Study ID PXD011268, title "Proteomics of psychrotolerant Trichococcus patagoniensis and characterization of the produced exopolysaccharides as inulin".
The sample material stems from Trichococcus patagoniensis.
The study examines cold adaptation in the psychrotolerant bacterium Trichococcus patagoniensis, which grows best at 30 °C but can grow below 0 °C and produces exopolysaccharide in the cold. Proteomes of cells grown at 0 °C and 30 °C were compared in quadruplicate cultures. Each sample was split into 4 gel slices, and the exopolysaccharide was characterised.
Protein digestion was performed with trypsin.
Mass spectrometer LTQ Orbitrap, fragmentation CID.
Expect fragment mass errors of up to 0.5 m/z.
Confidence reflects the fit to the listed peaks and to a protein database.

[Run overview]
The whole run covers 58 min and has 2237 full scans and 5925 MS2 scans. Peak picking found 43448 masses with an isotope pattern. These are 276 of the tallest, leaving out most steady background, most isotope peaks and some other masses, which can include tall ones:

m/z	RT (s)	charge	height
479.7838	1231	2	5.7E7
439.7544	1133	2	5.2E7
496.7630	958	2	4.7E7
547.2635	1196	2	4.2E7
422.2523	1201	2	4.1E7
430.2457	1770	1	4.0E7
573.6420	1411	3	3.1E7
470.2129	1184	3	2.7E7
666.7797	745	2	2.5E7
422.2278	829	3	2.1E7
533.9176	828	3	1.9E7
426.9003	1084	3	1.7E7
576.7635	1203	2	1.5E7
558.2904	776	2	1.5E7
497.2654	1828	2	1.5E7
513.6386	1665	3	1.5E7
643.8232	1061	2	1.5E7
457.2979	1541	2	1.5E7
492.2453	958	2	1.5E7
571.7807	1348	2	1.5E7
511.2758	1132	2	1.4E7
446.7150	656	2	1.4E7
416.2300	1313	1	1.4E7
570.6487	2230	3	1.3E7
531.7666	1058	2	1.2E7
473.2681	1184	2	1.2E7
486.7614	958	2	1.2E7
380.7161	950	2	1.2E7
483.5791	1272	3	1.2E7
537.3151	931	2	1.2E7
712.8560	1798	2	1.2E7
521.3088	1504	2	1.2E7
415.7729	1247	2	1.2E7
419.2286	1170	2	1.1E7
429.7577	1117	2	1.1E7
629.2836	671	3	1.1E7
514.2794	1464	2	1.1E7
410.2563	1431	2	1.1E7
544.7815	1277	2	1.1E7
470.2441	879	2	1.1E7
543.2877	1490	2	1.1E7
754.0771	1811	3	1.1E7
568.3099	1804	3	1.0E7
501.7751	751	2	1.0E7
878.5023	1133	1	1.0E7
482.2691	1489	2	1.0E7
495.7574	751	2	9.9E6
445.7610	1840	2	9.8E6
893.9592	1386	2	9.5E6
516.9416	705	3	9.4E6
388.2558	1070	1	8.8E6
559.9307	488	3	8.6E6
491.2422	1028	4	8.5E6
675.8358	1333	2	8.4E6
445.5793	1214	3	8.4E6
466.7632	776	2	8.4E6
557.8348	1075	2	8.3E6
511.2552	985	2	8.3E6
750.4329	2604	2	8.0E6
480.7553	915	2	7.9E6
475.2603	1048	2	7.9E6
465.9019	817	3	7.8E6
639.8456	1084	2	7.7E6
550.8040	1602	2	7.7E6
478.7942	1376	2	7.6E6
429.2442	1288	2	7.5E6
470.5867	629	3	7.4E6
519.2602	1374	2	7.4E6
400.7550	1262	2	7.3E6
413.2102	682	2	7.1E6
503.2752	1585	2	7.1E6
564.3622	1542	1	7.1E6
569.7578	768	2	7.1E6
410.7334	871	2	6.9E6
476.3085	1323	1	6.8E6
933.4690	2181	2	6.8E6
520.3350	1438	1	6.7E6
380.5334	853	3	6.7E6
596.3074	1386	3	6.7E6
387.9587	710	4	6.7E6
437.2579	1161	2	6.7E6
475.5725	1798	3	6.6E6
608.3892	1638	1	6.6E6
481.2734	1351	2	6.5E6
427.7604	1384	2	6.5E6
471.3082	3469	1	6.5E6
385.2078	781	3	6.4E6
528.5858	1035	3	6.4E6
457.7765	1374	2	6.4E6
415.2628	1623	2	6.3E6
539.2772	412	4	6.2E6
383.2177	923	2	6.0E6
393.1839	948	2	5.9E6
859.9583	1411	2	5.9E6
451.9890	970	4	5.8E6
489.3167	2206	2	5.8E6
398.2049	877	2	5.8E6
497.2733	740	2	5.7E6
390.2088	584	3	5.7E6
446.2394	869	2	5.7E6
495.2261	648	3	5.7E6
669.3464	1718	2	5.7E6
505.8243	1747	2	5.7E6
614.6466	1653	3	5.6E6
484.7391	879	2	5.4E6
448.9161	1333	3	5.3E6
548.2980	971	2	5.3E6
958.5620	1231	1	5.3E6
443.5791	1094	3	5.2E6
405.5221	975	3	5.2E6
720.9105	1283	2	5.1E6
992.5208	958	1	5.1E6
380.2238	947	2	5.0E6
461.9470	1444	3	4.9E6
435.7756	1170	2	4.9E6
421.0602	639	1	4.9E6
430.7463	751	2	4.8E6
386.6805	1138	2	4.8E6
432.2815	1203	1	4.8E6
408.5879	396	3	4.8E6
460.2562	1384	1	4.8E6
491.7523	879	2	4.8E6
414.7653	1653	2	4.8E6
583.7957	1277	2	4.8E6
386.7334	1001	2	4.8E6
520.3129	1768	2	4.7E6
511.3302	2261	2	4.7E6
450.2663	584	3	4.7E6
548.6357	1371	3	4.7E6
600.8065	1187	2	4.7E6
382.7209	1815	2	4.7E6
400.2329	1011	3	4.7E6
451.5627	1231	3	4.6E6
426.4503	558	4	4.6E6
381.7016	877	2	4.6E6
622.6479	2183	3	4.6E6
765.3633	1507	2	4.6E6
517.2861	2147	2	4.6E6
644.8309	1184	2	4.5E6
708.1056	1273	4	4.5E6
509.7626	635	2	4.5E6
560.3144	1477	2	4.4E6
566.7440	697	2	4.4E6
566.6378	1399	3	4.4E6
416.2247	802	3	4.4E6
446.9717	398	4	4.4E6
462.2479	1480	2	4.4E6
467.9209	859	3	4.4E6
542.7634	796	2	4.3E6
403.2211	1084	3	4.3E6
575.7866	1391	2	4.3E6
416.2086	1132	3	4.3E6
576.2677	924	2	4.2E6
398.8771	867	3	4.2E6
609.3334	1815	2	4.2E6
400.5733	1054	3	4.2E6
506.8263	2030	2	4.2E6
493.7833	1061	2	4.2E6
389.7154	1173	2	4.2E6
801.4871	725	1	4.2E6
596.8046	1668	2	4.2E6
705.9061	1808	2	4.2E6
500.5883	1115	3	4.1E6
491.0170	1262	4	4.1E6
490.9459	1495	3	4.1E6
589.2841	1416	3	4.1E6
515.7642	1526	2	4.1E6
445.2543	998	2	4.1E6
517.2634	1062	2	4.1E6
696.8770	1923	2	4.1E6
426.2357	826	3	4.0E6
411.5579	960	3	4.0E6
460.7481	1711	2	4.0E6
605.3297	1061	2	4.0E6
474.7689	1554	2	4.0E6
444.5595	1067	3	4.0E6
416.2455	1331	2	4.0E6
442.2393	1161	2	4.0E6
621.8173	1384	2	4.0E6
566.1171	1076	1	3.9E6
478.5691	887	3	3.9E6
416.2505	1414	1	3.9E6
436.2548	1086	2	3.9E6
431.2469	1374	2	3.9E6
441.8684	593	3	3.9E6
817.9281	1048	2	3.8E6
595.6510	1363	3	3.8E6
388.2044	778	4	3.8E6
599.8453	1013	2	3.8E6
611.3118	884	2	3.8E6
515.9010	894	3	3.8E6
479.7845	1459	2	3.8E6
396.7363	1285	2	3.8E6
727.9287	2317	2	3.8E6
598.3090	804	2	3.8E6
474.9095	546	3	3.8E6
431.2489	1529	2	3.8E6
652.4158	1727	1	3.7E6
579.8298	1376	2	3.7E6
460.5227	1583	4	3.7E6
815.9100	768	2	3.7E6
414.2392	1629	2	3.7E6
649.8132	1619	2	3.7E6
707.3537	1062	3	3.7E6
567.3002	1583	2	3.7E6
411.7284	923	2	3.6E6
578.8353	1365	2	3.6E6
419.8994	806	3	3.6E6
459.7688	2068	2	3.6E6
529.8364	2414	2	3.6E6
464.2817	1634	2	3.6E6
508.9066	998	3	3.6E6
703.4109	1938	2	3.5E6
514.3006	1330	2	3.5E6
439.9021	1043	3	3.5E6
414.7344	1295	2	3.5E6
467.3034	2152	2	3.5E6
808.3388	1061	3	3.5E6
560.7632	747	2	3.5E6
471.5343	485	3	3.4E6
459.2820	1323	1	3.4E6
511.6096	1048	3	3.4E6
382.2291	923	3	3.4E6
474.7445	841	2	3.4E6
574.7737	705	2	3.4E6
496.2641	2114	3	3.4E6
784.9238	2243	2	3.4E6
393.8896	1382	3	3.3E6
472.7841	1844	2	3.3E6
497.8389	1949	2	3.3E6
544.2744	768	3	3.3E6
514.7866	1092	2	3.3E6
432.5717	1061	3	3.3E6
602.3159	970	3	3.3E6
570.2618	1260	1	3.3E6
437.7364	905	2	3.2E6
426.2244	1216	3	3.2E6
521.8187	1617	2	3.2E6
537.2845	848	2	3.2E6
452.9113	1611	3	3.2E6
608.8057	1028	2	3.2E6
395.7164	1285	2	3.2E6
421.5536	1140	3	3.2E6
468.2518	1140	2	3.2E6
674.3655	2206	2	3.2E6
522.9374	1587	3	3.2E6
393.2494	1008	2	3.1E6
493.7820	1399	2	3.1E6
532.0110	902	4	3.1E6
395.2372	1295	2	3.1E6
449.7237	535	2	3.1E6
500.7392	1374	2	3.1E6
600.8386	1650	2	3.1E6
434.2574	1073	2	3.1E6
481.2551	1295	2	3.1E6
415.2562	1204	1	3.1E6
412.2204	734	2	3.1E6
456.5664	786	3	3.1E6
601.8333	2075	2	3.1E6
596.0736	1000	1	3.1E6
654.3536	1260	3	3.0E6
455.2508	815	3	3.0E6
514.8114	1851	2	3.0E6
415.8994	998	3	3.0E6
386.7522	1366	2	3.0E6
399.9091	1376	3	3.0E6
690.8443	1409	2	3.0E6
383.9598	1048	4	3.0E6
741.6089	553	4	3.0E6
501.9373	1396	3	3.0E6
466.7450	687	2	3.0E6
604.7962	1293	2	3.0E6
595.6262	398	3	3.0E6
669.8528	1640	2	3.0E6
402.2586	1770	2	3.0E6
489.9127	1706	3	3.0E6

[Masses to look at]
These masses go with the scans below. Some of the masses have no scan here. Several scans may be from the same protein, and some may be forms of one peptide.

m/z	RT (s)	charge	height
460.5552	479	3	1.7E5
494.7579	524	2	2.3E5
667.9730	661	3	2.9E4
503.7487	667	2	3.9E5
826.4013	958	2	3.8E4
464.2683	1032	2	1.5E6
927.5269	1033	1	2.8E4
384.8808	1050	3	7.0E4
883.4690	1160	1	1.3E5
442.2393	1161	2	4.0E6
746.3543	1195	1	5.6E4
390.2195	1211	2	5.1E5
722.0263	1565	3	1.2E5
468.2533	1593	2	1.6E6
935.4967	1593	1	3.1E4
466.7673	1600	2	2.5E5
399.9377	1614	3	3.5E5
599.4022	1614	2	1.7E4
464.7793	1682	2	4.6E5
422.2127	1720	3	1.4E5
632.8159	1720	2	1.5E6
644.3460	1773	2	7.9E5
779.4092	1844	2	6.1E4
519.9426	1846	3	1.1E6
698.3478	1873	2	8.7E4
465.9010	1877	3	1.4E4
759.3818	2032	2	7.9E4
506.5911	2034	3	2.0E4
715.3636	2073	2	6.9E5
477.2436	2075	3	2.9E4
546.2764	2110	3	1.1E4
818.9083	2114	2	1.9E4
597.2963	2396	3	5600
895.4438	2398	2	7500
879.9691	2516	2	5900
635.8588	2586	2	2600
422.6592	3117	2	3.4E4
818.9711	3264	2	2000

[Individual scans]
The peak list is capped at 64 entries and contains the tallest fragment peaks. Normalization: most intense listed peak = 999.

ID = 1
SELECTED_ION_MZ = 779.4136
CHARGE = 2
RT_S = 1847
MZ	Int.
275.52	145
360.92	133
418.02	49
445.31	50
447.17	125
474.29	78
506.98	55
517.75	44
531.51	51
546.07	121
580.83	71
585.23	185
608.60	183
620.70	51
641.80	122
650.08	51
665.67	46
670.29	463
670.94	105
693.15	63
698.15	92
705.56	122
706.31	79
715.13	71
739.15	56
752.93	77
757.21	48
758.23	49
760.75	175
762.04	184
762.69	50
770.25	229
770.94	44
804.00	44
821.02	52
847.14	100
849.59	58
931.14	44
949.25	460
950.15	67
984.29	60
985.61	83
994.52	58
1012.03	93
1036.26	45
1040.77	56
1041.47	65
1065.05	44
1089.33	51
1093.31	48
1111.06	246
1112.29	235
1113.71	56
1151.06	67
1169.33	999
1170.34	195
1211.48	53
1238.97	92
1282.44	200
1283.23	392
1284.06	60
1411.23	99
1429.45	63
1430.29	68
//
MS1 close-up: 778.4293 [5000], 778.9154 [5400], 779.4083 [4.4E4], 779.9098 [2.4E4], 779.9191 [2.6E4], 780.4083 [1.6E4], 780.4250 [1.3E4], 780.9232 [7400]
Identified fragments:
m/z 447.17: y4
m/z 546.07: y5
m/z 693.15: y6
m/z 949.25: y9
m/z 1169.33: y11
m/z 585.23: y11^2+
m/z 1282.44: y12
m/z 641.80: y12^2+
m/z 670.29: y13^2+
m/z 705.56: y14^2+
m/z 1012.03: b10
m/z 1283.23: b13
m/z 1411.23: b14
m/z 931.14: y9-H2O
m/z 847.14: b9-H2O
m/z 1093.31: b11-H2O
m/z 360.92: a4
m/z 418.02: a5
m/z 984.29: a10
m/z 770.25: parent-H2O^2+
m/z 950.15: y9 iso1
m/z 1170.34: y11 iso1
m/z 1284.06: b13 iso1
Best hit: FAGIGYGQAFVGDKK
Posterior probability: 99%

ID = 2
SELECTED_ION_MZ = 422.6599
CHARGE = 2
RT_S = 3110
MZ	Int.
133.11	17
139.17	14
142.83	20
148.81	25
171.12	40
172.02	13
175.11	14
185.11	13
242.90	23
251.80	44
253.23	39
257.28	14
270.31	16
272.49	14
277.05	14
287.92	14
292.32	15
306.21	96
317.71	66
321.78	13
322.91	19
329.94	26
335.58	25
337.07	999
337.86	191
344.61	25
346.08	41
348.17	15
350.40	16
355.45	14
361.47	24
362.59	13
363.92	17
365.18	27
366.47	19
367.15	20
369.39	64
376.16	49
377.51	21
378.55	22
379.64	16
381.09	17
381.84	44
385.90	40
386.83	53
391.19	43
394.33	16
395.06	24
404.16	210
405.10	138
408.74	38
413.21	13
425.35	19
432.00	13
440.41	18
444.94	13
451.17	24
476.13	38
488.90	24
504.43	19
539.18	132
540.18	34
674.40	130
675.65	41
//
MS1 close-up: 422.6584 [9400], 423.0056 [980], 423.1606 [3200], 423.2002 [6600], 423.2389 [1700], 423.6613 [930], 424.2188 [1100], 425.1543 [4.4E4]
Identified fragments: nothing assigned
Best hit: none found

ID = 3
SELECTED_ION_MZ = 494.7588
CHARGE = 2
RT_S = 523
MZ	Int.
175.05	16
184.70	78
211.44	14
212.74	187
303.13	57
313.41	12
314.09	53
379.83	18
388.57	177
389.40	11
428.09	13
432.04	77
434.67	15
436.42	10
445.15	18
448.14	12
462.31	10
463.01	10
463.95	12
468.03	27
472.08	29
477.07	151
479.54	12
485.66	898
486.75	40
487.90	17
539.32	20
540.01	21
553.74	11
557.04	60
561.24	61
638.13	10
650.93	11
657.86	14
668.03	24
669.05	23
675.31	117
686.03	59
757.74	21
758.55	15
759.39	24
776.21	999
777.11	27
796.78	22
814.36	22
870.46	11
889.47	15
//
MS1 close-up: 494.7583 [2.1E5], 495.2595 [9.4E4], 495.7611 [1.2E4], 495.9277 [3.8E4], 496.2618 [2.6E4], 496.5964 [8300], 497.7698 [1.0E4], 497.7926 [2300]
Identified fragments:
m/z 303.13: y2
m/z 432.04: y3
m/z 561.24: y4
m/z 675.31: y5
m/z 776.21: y6
m/z 388.57: y6^2+
m/z 212.74: b2
m/z 314.09: b3
m/z 557.04: b5
m/z 686.03: b6
m/z 814.36: b7
m/z 539.32: b5-H2O
m/z 540.01: b5-NH3
m/z 485.66: parent-H2O^2+
m/z 777.11: y6 iso1
Best hit: VITNEEQR
Posterior probability: 99%

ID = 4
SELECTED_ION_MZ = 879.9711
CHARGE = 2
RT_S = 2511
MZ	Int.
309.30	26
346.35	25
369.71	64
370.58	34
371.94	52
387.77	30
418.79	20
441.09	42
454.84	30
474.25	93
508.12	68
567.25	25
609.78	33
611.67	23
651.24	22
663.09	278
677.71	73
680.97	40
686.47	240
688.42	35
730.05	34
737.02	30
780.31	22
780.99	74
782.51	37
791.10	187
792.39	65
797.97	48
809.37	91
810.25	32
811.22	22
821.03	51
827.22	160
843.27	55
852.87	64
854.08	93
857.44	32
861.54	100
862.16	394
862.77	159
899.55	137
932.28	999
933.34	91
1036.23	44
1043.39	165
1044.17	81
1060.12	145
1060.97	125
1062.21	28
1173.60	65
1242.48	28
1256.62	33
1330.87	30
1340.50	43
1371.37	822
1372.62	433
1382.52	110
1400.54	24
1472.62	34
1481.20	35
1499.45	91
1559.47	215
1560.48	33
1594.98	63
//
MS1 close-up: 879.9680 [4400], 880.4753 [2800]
Identified fragments:
m/z 474.25: y4
m/z 932.28: y8
m/z 1060.12: y9
m/z 1173.60: y10
m/z 1371.37: y12
m/z 686.47: y12^2+
m/z 1472.62: y13
m/z 1559.47: y14
m/z 780.31: y14^2+
m/z 387.77: b4
m/z 827.22: b8
m/z 1400.54: b13
m/z 1499.45: b14
m/z 809.37: b8-H2O
m/z 1382.52: b13-H2O
m/z 1043.39: y9-NH3 or a10
m/z 933.34: y8 iso1
m/z 1560.48: y14 iso1
Best hit: AQSTPTLQPFDVDVLK
Posterior probability: 99%

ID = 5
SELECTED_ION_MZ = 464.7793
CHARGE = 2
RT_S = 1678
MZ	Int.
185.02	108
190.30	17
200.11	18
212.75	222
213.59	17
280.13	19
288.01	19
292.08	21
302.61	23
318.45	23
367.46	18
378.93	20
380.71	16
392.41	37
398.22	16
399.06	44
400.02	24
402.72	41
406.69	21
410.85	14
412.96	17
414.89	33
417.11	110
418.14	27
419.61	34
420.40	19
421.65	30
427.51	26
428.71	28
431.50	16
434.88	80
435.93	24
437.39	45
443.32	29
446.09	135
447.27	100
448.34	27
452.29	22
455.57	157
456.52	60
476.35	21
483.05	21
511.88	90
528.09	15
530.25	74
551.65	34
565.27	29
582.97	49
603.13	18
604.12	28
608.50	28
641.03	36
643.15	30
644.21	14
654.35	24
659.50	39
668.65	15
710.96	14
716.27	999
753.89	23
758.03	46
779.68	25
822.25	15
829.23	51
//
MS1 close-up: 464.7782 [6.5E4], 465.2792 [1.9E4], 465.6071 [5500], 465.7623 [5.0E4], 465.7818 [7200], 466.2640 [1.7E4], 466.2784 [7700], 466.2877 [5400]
Identified fragments:
m/z 530.25: y4
m/z 716.27: y6
m/z 829.23: y7
m/z 212.75: b2
m/z 399.06: b4
m/z 185.02: a2
m/z 455.57: parent-H2O^2+
Best hit: VIGEELIR
Posterior probability: 98%

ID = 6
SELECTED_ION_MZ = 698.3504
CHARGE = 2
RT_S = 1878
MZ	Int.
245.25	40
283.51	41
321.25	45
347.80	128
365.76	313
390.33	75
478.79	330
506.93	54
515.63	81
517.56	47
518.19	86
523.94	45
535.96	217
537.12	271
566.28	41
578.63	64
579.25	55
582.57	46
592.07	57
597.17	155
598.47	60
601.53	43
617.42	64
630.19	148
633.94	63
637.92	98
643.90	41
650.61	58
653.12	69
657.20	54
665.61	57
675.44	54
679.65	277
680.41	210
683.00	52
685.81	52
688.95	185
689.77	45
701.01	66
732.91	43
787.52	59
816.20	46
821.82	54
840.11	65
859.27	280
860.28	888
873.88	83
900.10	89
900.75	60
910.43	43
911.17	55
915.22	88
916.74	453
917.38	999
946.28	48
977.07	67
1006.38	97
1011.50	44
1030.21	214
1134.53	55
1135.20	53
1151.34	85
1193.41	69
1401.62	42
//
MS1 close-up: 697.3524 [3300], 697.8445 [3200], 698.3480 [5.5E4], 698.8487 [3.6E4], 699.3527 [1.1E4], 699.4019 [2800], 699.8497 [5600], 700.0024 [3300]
Identified fragments:
m/z 537.12: y4
m/z 860.28: y7
m/z 917.38: y8
m/z 1030.21: y9
m/z 515.63: y9^2+
m/z 1193.41: y10
m/z 597.17: y10^2+
m/z 365.76: b3
m/z 478.79: b4
m/z 535.96: b5
m/z 859.27: b8
m/z 1006.38: b9
m/z 1135.20: b10
m/z 347.80: b3-H2O
m/z 518.19: b5-H2O
m/z 688.95: parent-H2O^2+
Best hit: DSYIGPLIM(+15.99)ENK
Posterior probability: 99%

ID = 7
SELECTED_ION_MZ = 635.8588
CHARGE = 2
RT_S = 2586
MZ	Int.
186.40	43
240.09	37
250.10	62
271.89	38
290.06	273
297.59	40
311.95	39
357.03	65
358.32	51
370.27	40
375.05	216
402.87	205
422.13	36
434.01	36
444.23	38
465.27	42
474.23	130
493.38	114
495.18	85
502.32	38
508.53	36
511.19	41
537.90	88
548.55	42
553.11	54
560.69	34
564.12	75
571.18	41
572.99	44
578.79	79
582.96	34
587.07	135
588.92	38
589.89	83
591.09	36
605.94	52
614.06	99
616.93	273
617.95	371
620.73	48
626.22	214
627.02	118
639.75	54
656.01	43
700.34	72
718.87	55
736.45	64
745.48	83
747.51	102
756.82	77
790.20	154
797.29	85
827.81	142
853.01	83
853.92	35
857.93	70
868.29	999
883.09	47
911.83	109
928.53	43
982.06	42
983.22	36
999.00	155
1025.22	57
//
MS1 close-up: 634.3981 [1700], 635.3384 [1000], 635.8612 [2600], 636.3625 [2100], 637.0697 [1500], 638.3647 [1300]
Identified fragments: nothing assigned
Best hit: unidentified

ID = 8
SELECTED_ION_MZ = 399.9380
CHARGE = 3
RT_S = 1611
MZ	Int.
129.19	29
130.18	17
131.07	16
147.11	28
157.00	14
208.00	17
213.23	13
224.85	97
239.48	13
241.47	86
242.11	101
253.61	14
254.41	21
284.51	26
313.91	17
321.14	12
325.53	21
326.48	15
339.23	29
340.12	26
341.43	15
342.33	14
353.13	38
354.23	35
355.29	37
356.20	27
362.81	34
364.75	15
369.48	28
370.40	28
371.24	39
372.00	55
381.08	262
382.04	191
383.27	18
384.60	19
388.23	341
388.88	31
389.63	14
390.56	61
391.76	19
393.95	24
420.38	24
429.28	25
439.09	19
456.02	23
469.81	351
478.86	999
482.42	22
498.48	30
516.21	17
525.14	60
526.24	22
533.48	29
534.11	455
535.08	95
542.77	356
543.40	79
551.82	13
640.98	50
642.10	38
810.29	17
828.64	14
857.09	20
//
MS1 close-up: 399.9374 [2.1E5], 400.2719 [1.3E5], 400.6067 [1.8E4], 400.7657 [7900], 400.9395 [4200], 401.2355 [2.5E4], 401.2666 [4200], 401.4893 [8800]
Identified fragments:
m/z 147.11: y1
m/z 388.23: y3
m/z 372.00: y6^2+
m/z 429.28: y7^2+
m/z 478.86: y8^2+
m/z 542.77: y9^2+
m/z 242.11: b2
m/z 371.24: y3-NH3
m/z 469.81: y8-H2O^2+
m/z 534.11: y9-H2O^2+
Best hit: LQVDIIKLKK
Posterior probability: 99%

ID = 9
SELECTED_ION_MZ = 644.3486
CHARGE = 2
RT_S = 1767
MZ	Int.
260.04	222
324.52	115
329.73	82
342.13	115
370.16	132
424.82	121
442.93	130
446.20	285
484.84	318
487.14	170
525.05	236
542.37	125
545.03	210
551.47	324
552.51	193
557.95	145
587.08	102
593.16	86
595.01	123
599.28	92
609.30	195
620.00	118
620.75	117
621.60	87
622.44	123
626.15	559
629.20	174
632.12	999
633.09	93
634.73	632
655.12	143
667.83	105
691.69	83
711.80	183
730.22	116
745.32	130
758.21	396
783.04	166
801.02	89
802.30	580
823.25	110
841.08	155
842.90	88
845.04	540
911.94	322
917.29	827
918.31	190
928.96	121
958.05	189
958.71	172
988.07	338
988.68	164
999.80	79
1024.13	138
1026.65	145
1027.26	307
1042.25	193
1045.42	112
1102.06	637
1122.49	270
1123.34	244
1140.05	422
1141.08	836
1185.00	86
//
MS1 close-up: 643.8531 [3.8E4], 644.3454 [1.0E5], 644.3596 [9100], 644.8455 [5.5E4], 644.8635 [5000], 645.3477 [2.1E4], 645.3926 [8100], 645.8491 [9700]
Identified fragments:
m/z 487.14: y4
m/z 557.95: y5
m/z 629.20: y6
m/z 758.21: y7
m/z 845.04: y8
m/z 329.73: b3
m/z 442.93: b4
m/z 730.22: b7
m/z 801.02: b8
m/z 928.96: b9
m/z 1042.25: b10
m/z 1141.08: b11
m/z 424.82: b4-H2O
m/z 783.04: b8-H2O
m/z 1024.13: b10-H2O
Best hit: EAELSEAAQLVK
Posterior probability: 99%

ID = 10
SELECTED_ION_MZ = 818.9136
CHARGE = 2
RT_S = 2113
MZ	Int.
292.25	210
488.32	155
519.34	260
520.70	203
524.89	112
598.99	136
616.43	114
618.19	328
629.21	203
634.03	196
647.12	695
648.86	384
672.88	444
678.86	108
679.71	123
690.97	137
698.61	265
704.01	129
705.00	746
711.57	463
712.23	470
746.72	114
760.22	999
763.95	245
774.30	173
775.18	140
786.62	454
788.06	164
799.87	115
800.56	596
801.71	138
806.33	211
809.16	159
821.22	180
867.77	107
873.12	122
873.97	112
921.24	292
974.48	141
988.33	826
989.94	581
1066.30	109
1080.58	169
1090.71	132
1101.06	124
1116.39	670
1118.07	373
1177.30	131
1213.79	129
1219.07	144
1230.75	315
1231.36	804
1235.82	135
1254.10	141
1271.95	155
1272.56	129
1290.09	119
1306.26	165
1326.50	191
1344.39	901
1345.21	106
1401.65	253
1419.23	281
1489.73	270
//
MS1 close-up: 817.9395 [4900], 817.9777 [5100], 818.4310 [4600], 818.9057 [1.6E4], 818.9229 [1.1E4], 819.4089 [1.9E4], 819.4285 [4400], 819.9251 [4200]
Identified fragments:
m/z 647.12: y6
m/z 760.22: y7
m/z 873.12: y8
m/z 988.33: y9
m/z 1116.39: y10
m/z 1231.36: y11
m/z 1344.39: y12
m/z 672.88: y12^2+
m/z 648.86: b5
m/z 763.95: b6
m/z 1118.07: b9
m/z 1419.23: b12
m/z 1326.50: y12-H2O
m/z 1345.21: y12 iso1
Best hit: YEIDQDLLQTAEAK
Posterior probability: 99%

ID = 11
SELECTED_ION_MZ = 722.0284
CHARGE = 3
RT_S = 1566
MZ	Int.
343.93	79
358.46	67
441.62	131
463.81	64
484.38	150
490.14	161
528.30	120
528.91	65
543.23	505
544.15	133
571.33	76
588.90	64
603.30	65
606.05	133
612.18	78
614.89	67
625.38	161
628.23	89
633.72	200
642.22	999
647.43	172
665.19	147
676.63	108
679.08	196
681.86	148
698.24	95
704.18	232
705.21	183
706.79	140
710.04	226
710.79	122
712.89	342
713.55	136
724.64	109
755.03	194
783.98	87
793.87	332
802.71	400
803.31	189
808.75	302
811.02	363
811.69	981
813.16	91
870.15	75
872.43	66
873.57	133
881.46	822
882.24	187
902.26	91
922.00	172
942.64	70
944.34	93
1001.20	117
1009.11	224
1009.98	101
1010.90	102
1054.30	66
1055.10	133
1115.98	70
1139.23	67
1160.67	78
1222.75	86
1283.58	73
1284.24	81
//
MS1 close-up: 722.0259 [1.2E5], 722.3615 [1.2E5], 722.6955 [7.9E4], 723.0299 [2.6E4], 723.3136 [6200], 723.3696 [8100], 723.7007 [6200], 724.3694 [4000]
Identified fragments:
m/z 543.23: y5
m/z 713.55: y7
m/z 881.46: y9
m/z 612.18: y13^2+
m/z 813.16: y17^2+
m/z 665.19: y20^3+
m/z 1054.30: y22^2+
m/z 528.30: b12^2+
m/z 1283.58: b14
m/z 642.22: b14^2+
m/z 755.03: b17^2+
m/z 811.69: b18^2+
m/z 603.30: y13-H2O^2+
m/z 681.86: b15-H2O^2+
m/z 544.15: y5 iso1
Best hit: GGGRPDMAQAGGNNPAGIPDALK
Posterior probability: 99%

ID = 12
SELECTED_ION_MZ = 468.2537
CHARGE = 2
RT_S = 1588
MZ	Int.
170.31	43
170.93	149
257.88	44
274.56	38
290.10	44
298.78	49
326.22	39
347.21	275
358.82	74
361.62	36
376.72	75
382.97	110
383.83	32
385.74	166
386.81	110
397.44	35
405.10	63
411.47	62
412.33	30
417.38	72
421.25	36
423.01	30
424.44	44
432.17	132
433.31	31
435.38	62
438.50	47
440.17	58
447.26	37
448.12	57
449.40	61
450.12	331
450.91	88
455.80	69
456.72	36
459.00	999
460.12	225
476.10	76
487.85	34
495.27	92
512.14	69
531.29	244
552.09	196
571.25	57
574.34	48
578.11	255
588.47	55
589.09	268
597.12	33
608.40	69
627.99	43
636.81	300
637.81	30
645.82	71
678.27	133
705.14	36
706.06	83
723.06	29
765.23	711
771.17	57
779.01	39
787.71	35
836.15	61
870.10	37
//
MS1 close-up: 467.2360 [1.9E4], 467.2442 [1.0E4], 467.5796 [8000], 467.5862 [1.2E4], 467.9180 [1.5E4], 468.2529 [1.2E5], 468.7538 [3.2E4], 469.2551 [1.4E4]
Identified fragments:
m/z 290.10: y2
m/z 347.21: y3
m/z 531.29: y5
m/z 678.27: y6
m/z 765.23: y7
m/z 382.97: y7^2+
m/z 170.93: b2
m/z 257.88: b3
m/z 405.10: b4
m/z 476.10: b5
m/z 589.09: b6
m/z 571.25: b6-H2O
m/z 459.00: parent-H2O^2+
Best hit: AVSFAIGDR
Posterior probability: 99%

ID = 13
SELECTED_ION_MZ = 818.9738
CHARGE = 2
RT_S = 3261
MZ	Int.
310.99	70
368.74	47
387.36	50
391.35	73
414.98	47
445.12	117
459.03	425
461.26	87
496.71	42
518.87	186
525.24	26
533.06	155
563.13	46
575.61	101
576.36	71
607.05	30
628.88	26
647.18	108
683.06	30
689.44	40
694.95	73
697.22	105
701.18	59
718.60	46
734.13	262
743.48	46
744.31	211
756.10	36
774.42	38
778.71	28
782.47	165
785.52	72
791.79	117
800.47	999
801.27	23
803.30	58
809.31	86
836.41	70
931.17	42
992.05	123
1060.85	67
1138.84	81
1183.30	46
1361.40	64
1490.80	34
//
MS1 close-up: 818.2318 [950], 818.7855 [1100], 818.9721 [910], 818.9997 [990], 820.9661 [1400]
Identified fragments: nothing assigned
Best hit: unknown

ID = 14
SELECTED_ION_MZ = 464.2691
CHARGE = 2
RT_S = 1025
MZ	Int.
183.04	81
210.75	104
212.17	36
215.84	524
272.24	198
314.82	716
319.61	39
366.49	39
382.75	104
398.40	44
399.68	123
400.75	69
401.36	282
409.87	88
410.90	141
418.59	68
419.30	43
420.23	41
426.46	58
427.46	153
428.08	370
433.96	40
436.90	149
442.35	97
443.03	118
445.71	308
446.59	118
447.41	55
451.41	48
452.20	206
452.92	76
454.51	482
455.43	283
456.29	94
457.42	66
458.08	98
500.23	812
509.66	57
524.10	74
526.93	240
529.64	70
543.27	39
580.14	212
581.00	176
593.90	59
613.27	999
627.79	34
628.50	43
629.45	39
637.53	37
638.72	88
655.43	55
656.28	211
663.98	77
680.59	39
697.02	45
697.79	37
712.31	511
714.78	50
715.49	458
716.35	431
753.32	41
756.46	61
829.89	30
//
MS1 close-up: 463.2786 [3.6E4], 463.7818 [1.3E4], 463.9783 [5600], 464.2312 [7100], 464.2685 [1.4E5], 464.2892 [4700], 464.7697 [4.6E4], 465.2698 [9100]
Identified fragments:
m/z 272.24: y2
m/z 401.36: y3
m/z 500.23: y4
m/z 613.27: y5
m/z 712.31: y6
m/z 215.84: b2
m/z 314.82: b3
m/z 428.08: b4
m/z 656.28: b6
m/z 753.32: b7
Best hit: TNVIVEPR
Posterior probability: 99%

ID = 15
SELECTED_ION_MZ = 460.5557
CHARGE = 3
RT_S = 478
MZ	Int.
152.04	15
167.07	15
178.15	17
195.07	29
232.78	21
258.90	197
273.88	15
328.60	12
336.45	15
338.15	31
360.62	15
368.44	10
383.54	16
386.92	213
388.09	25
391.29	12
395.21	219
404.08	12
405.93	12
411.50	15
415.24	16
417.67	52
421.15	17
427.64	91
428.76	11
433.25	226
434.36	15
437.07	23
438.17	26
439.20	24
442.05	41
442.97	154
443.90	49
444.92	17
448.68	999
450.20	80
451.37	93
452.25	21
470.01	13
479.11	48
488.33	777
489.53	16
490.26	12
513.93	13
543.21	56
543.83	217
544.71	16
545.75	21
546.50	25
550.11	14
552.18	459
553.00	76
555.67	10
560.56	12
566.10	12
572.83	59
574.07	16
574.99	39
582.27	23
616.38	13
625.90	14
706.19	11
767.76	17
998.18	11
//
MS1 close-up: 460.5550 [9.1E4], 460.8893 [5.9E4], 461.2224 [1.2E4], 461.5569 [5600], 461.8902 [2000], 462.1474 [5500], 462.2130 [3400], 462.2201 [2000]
Identified fragments:
m/z 546.50: y5
m/z 338.15: y6^2+
m/z 395.21: y7^2+
m/z 488.33: y9^2+
m/z 552.18: y10^2+
m/z 258.90: b2-H2O
m/z 572.83: b10-H2O^2+
Best hit: EM(+15.99)QGENESLKAK
Posterior probability: 98%

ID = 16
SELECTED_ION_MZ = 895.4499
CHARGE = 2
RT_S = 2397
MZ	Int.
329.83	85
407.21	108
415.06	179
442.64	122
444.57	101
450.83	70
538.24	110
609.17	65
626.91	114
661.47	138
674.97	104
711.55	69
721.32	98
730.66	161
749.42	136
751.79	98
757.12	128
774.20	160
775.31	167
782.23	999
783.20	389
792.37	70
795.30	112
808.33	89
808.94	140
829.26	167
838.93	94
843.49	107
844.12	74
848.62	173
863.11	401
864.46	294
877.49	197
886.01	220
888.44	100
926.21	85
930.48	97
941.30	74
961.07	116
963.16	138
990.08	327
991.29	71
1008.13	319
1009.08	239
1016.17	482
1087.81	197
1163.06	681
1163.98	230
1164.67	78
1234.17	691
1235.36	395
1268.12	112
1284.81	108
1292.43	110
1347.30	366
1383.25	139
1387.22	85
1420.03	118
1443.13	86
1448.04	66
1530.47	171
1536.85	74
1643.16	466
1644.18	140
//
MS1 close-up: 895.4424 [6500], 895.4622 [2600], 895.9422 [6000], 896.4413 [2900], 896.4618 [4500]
Identified fragments:
m/z 407.21: y3
m/z 782.23: y6
m/z 1016.17: y8
m/z 1163.06: y9
m/z 1234.17: y10
m/z 1347.30: y11
m/z 730.66: y12^2+
m/z 795.30: y13^2+
m/z 838.93: y14^2+
m/z 329.83: b3
m/z 626.91: b6
m/z 774.20: b7
m/z 1008.13: b9
m/z 1268.12: b11
m/z 1383.25: b12
m/z 1530.47: b13
m/z 538.24: b5-H2O
m/z 609.17: b6-H2O
m/z 844.12: b8-NH3
m/z 990.08: b9-H2O
m/z 415.06: a4
m/z 886.01: parent-H2O^2+
m/z 783.20: y6 iso1
m/z 1009.08: b9 iso1
m/z 1163.98: y9 iso1
m/z 1235.36: y10 iso1
Best hit: ISEILAM(+15.99)SM(+15.99)PYDFIK
Posterior probability: 99%

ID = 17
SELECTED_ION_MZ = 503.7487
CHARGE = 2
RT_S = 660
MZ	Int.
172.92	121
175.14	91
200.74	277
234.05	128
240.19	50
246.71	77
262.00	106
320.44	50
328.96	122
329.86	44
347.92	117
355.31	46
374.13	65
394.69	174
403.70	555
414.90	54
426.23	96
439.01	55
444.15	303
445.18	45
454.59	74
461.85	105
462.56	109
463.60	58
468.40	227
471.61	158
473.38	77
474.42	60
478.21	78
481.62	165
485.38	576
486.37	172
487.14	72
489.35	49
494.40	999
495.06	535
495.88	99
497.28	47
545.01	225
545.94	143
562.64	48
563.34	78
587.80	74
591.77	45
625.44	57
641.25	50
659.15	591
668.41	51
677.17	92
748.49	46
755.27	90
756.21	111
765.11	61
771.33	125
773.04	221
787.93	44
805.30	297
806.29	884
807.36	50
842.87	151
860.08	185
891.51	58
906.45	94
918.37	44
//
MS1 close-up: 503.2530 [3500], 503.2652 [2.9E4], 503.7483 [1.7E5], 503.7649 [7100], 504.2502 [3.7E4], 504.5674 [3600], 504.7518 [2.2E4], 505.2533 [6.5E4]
Identified fragments:
m/z 234.05: y2
m/z 444.15: y4
m/z 659.15: y6
m/z 806.29: y7
m/z 403.70: y7^2+
m/z 200.74: b2
m/z 347.92: b3
m/z 461.85: b4
m/z 773.04: b7
m/z 860.08: b8
m/z 328.96: y3-H2O
m/z 641.25: y6-H2O
m/z 755.27: b7-H2O
m/z 756.21: b7-NH3
m/z 172.92: a2
m/z 545.01: y5 or b5-H2O
m/z 494.40: parent-H2O^2+
m/z 445.18: y4 iso1
m/z 807.36: y7 iso1
Best hit: AEM(+15.99)NTPLSK
Posterior probability: 99%

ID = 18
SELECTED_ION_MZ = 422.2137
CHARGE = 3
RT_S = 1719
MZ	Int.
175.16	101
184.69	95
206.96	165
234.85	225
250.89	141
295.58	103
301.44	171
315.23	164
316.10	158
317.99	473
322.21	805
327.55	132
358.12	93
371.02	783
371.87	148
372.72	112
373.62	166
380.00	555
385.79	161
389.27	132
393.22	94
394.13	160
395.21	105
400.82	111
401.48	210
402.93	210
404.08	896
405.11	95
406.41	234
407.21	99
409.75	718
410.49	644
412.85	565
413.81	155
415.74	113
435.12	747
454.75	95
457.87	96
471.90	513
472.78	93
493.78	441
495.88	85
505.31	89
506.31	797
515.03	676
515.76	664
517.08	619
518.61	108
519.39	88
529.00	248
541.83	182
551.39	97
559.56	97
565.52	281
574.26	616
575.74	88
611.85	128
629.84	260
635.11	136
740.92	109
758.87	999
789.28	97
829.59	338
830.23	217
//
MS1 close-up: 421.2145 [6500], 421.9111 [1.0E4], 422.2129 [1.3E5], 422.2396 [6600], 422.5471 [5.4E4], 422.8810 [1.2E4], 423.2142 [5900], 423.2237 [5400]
Identified fragments:
m/z 175.16: y1
m/z 322.21: y2
m/z 435.12: y3
m/z 506.31: y4
m/z 635.11: y5
m/z 317.99: y5^2+
m/z 404.08: y7^2+
m/z 529.00: b5
m/z 380.00: b7^2+
m/z 830.23: b8
m/z 415.74: b8^2+
m/z 471.90: b9^2+
m/z 371.02: b7-H2O^2+
Best hit: VNDEATEAIFR
Posterior probability: 99%

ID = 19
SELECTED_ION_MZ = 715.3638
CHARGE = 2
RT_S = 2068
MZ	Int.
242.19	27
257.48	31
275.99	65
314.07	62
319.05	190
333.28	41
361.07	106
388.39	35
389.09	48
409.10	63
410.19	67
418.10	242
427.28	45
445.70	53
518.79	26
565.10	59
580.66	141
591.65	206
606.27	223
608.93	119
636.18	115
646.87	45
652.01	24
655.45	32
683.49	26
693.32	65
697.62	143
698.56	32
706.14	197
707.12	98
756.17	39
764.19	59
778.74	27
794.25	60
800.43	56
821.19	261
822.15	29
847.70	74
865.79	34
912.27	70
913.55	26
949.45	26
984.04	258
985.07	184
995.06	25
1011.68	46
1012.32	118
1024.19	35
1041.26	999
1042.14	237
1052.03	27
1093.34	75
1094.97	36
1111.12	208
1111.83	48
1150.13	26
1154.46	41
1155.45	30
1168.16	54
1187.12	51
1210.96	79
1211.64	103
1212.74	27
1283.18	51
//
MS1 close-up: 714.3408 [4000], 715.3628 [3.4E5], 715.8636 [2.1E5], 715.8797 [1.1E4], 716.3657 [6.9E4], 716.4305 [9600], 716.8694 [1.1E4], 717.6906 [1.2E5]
Compared with scan 1, the neutral mass is about 128.10 Da lighter. Shared peaks include that scan's b10. Shifted by that mass: scan 1's y4 to 319.05 (y3 here), y5 to 418.10 (y4 here), y6 to 565.10 (y5 here), y9 to 821.19 (y8 here), y11 to 1041.26 (y10 here).
Identified fragments:
m/z 319.05: y3
m/z 418.10: y4
m/z 565.10: y5
m/z 636.18: y6
m/z 764.19: y7
m/z 821.19: y8
m/z 984.04: y9
m/z 1041.26: y10
m/z 1154.46: y11
m/z 1211.64: y12
m/z 606.27: y12^2+
m/z 275.99: b3
m/z 389.09: b4
m/z 608.93: b6
m/z 794.25: b8
m/z 1012.32: b10
m/z 1093.34: b11-H2O
m/z 361.07: a4
m/z 706.14: parent-H2O^2+
m/z 822.15: y8 iso1
m/z 985.07: y9 iso1
m/z 1042.14: y10 iso1
m/z 1155.45: y11 iso1
m/z 1212.74: y12 iso1
Best hit: FAGIGYGQAFVGDK
Posterior probability: 99%

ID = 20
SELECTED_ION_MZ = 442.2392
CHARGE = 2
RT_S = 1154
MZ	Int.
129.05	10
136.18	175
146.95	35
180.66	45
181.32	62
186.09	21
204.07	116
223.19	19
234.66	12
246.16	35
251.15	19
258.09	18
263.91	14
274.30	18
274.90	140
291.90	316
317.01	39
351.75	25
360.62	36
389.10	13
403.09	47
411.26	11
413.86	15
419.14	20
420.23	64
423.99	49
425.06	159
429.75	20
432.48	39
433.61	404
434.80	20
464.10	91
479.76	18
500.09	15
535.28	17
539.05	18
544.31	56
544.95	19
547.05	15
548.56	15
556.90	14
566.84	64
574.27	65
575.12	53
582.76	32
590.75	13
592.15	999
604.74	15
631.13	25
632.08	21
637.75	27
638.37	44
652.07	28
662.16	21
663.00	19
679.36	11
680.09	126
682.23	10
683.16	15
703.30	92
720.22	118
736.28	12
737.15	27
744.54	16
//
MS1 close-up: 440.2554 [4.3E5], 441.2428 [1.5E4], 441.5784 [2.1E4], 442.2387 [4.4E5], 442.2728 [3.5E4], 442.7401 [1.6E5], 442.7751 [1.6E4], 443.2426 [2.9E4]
Identified fragments:
m/z 146.95: y1
m/z 204.07: y2
m/z 317.01: y3
m/z 464.10: y4
m/z 592.15: y5
m/z 720.22: y6
m/z 360.62: y6^2+
m/z 291.90: b2
m/z 680.09: b5
m/z 737.15: b6
m/z 274.90: b2-NH3
m/z 403.09: b3-NH3
m/z 662.16: b5-H2O
Best hit: YQQFIGK
Posterior probability: 99%

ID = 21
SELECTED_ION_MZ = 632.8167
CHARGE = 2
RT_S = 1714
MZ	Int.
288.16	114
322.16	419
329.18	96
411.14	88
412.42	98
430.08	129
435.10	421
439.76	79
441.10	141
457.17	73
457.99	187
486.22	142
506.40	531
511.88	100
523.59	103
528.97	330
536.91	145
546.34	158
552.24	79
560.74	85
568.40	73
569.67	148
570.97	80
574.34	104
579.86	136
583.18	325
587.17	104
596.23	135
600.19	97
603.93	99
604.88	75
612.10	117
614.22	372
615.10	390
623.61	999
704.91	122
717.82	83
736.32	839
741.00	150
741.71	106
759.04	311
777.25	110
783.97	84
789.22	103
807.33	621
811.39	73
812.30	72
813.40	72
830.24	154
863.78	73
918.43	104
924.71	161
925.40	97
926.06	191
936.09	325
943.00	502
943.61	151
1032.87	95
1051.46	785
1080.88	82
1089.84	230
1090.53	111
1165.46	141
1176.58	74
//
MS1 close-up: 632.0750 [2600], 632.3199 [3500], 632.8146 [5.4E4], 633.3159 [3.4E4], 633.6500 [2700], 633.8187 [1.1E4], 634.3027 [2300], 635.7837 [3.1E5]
Same neutral mass as scan 18, in a different charge state and at about the same time. Recurring here: that scan's b5, b8, y2, y3 and y4.
Identified fragments:
m/z 322.16: y2
m/z 435.10: y3
m/z 506.40: y4
m/z 736.32: y6
m/z 807.33: y7
m/z 936.09: y8
m/z 1051.46: y9
m/z 1165.46: y10
m/z 583.18: y10^2+
m/z 329.18: b3
m/z 457.99: b4
m/z 528.97: b5
m/z 759.04: b7
m/z 830.24: b8
m/z 1090.53: b10
m/z 918.43: y8-H2O
m/z 441.10: b4-NH3
m/z 612.10: b6-H2O
m/z 925.40: b9-H2O
m/z 430.08: a4
m/z 623.61: parent-H2O^2+
Best hit: VNDEATEAIFR
Posterior probability: 99%

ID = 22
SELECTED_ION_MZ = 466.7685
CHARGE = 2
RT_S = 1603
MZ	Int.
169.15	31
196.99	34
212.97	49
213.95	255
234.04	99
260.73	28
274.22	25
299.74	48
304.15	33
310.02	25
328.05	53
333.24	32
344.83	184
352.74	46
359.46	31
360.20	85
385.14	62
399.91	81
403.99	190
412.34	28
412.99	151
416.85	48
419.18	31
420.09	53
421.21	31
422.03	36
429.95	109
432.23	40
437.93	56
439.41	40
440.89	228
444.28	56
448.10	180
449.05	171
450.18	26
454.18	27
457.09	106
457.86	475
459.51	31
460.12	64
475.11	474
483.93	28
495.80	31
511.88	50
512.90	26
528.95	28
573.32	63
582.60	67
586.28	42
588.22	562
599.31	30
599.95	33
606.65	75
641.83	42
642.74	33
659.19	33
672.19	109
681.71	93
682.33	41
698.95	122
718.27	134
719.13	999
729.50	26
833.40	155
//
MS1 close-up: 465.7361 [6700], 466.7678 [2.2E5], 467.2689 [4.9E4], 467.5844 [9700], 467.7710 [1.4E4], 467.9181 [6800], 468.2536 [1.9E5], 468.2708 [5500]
Identified fragments:
m/z 234.04: y2
m/z 403.99: y4
m/z 475.11: y5
m/z 588.22: y6
m/z 719.13: y7
m/z 360.20: y7^2+
m/z 833.40: y8
m/z 213.95: b2
m/z 344.83: b3
m/z 528.95: b5
m/z 698.95: b7
m/z 457.09: y5-H2O
m/z 196.99: b2-NH3
m/z 328.05: b3-NH3
m/z 440.89: b4-NH3
m/z 429.95: a4
m/z 457.86: parent-H2O^2+
Best hit: VNMLAAVSK
Posterior probability: 99%

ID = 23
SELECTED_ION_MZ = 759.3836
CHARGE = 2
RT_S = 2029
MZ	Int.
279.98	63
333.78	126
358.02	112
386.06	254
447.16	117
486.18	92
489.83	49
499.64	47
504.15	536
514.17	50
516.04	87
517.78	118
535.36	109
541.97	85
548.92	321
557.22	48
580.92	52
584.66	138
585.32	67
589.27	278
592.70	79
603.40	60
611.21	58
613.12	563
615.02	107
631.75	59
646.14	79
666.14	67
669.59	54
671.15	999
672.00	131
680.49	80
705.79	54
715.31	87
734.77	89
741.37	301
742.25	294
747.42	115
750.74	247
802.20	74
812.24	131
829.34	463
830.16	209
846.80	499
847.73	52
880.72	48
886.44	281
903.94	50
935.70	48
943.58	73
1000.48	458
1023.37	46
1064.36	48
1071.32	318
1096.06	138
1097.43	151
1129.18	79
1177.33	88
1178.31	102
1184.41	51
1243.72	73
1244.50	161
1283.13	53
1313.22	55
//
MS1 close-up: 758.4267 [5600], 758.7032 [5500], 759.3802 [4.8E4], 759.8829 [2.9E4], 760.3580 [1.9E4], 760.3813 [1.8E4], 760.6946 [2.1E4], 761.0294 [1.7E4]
Identified fragments:
m/z 671.15: y6
m/z 829.34: y8
m/z 886.44: y9
m/z 1000.48: y10
m/z 1071.32: y11
m/z 1184.41: y12
m/z 592.70: y12^2+
m/z 447.16: b3
m/z 1244.50: b12
m/z 557.22: y5-NH3
m/z 812.24: y8-NH3
m/z 615.02: b5-NH3
m/z 672.00: y6 iso1
m/z 830.16: y8 iso1
Best hit: WFLANGSAPGQDVR
Posterior probability: 99%

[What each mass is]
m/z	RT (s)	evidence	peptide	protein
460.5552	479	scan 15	EM(+15.99)QGENESLKAK	alaS
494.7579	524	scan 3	VITNEEQR	alaS
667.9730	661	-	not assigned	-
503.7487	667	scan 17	AEM(+15.99)NTPLSK	valS
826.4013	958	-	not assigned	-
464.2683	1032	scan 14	TNVIVEPR	valS
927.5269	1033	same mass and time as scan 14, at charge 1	TNVIVEPR	valS
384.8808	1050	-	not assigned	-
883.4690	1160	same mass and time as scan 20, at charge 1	YQQFIGK	valS
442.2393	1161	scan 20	YQQFIGK	valS
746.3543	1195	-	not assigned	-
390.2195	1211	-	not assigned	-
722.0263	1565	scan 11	GGGRPDMAQAGGNNPAGIPDALK	alaS
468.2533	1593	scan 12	AVSFAIGDR	alaS
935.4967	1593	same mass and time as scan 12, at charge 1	AVSFAIGDR	alaS
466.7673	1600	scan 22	VNMLAAVSK	alaS
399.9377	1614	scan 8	LQVDIIKLKK	fabZ
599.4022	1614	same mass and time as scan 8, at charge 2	LQVDIIKLKK	fabZ
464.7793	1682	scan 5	VIGEELIR	BREX system P-loop protein BrxC (A0A2T5IHR1)
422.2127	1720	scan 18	VNDEATEAIFR	valS
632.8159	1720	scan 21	VNDEATEAIFR	valS
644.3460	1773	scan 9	EAELSEAAQLVK	alaS
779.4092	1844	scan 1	FAGIGYGQAFVGDKK	fabZ
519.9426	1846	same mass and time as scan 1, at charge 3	FAGIGYGQAFVGDKK	fabZ
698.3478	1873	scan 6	DSYIGPLIM(+15.99)ENK	gshAB
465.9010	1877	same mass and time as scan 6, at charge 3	DSYIGPLIM(+15.99)ENK	gshAB
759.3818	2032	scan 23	WFLANGSAPGQDVR	valS
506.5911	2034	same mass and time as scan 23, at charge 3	WFLANGSAPGQDVR	valS
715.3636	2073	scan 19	FAGIGYGQAFVGDK	fabZ
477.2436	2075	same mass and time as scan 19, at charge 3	FAGIGYGQAFVGDK	fabZ
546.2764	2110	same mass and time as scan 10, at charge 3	YEIDQDLLQTAEAK	BREX system P-loop protein BrxC (A0A2T5IHR1)
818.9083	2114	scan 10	YEIDQDLLQTAEAK	BREX system P-loop protein BrxC (A0A2T5IHR1)
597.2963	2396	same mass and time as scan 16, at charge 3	ISEILAM(+15.99)SM(+15.99)PYDFIK	BREX system P-loop protein BrxC (A0A2T5IHR1)
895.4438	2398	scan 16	ISEILAM(+15.99)SM(+15.99)PYDFIK	BREX system P-loop protein BrxC (A0A2T5IHR1)
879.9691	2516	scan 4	AQSTPTLQPFDVDVLK	BREX system P-loop protein BrxC (A0A2T5IHR1)
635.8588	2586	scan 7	not assigned	-
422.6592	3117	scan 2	not assigned	-
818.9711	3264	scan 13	not assigned	-

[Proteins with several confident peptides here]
- Scans 1, 8 and 19: 3 peptides of 3-hydroxyacyl-[acyl-carrier-protein] dehydratase FabZ (fabZ, A0A2T5IKF2). These scans cover residues 107-131 of its 143 residues.
- Scans 3, 9, 11, 12, 15 and 22: 6 peptides of Alanine--tRNA ligase (alaS, A0A2T5IR94). These scans cover residues 286-294, 355-362, 716-727, 747-758, 818-826 and 850-872 of its 883 residues.
- Scans 4, 5, 10 and 16: 4 peptides of BREX system P-loop protein BrxC (C8U37_11465, A0A2T5IHR1). These scans cover residues 470-485, 867-874, 990-1003 and 1009-1023 of its 1206 residues.
- Scans 14, 17, 18, 20, 21 and 23: 5 peptides of Valine--tRNA ligase (valS, A0A2T5IR62). These scans cover residues 241-247, 351-358, 549-562, 741-749 and 757-767 of its 882 residues.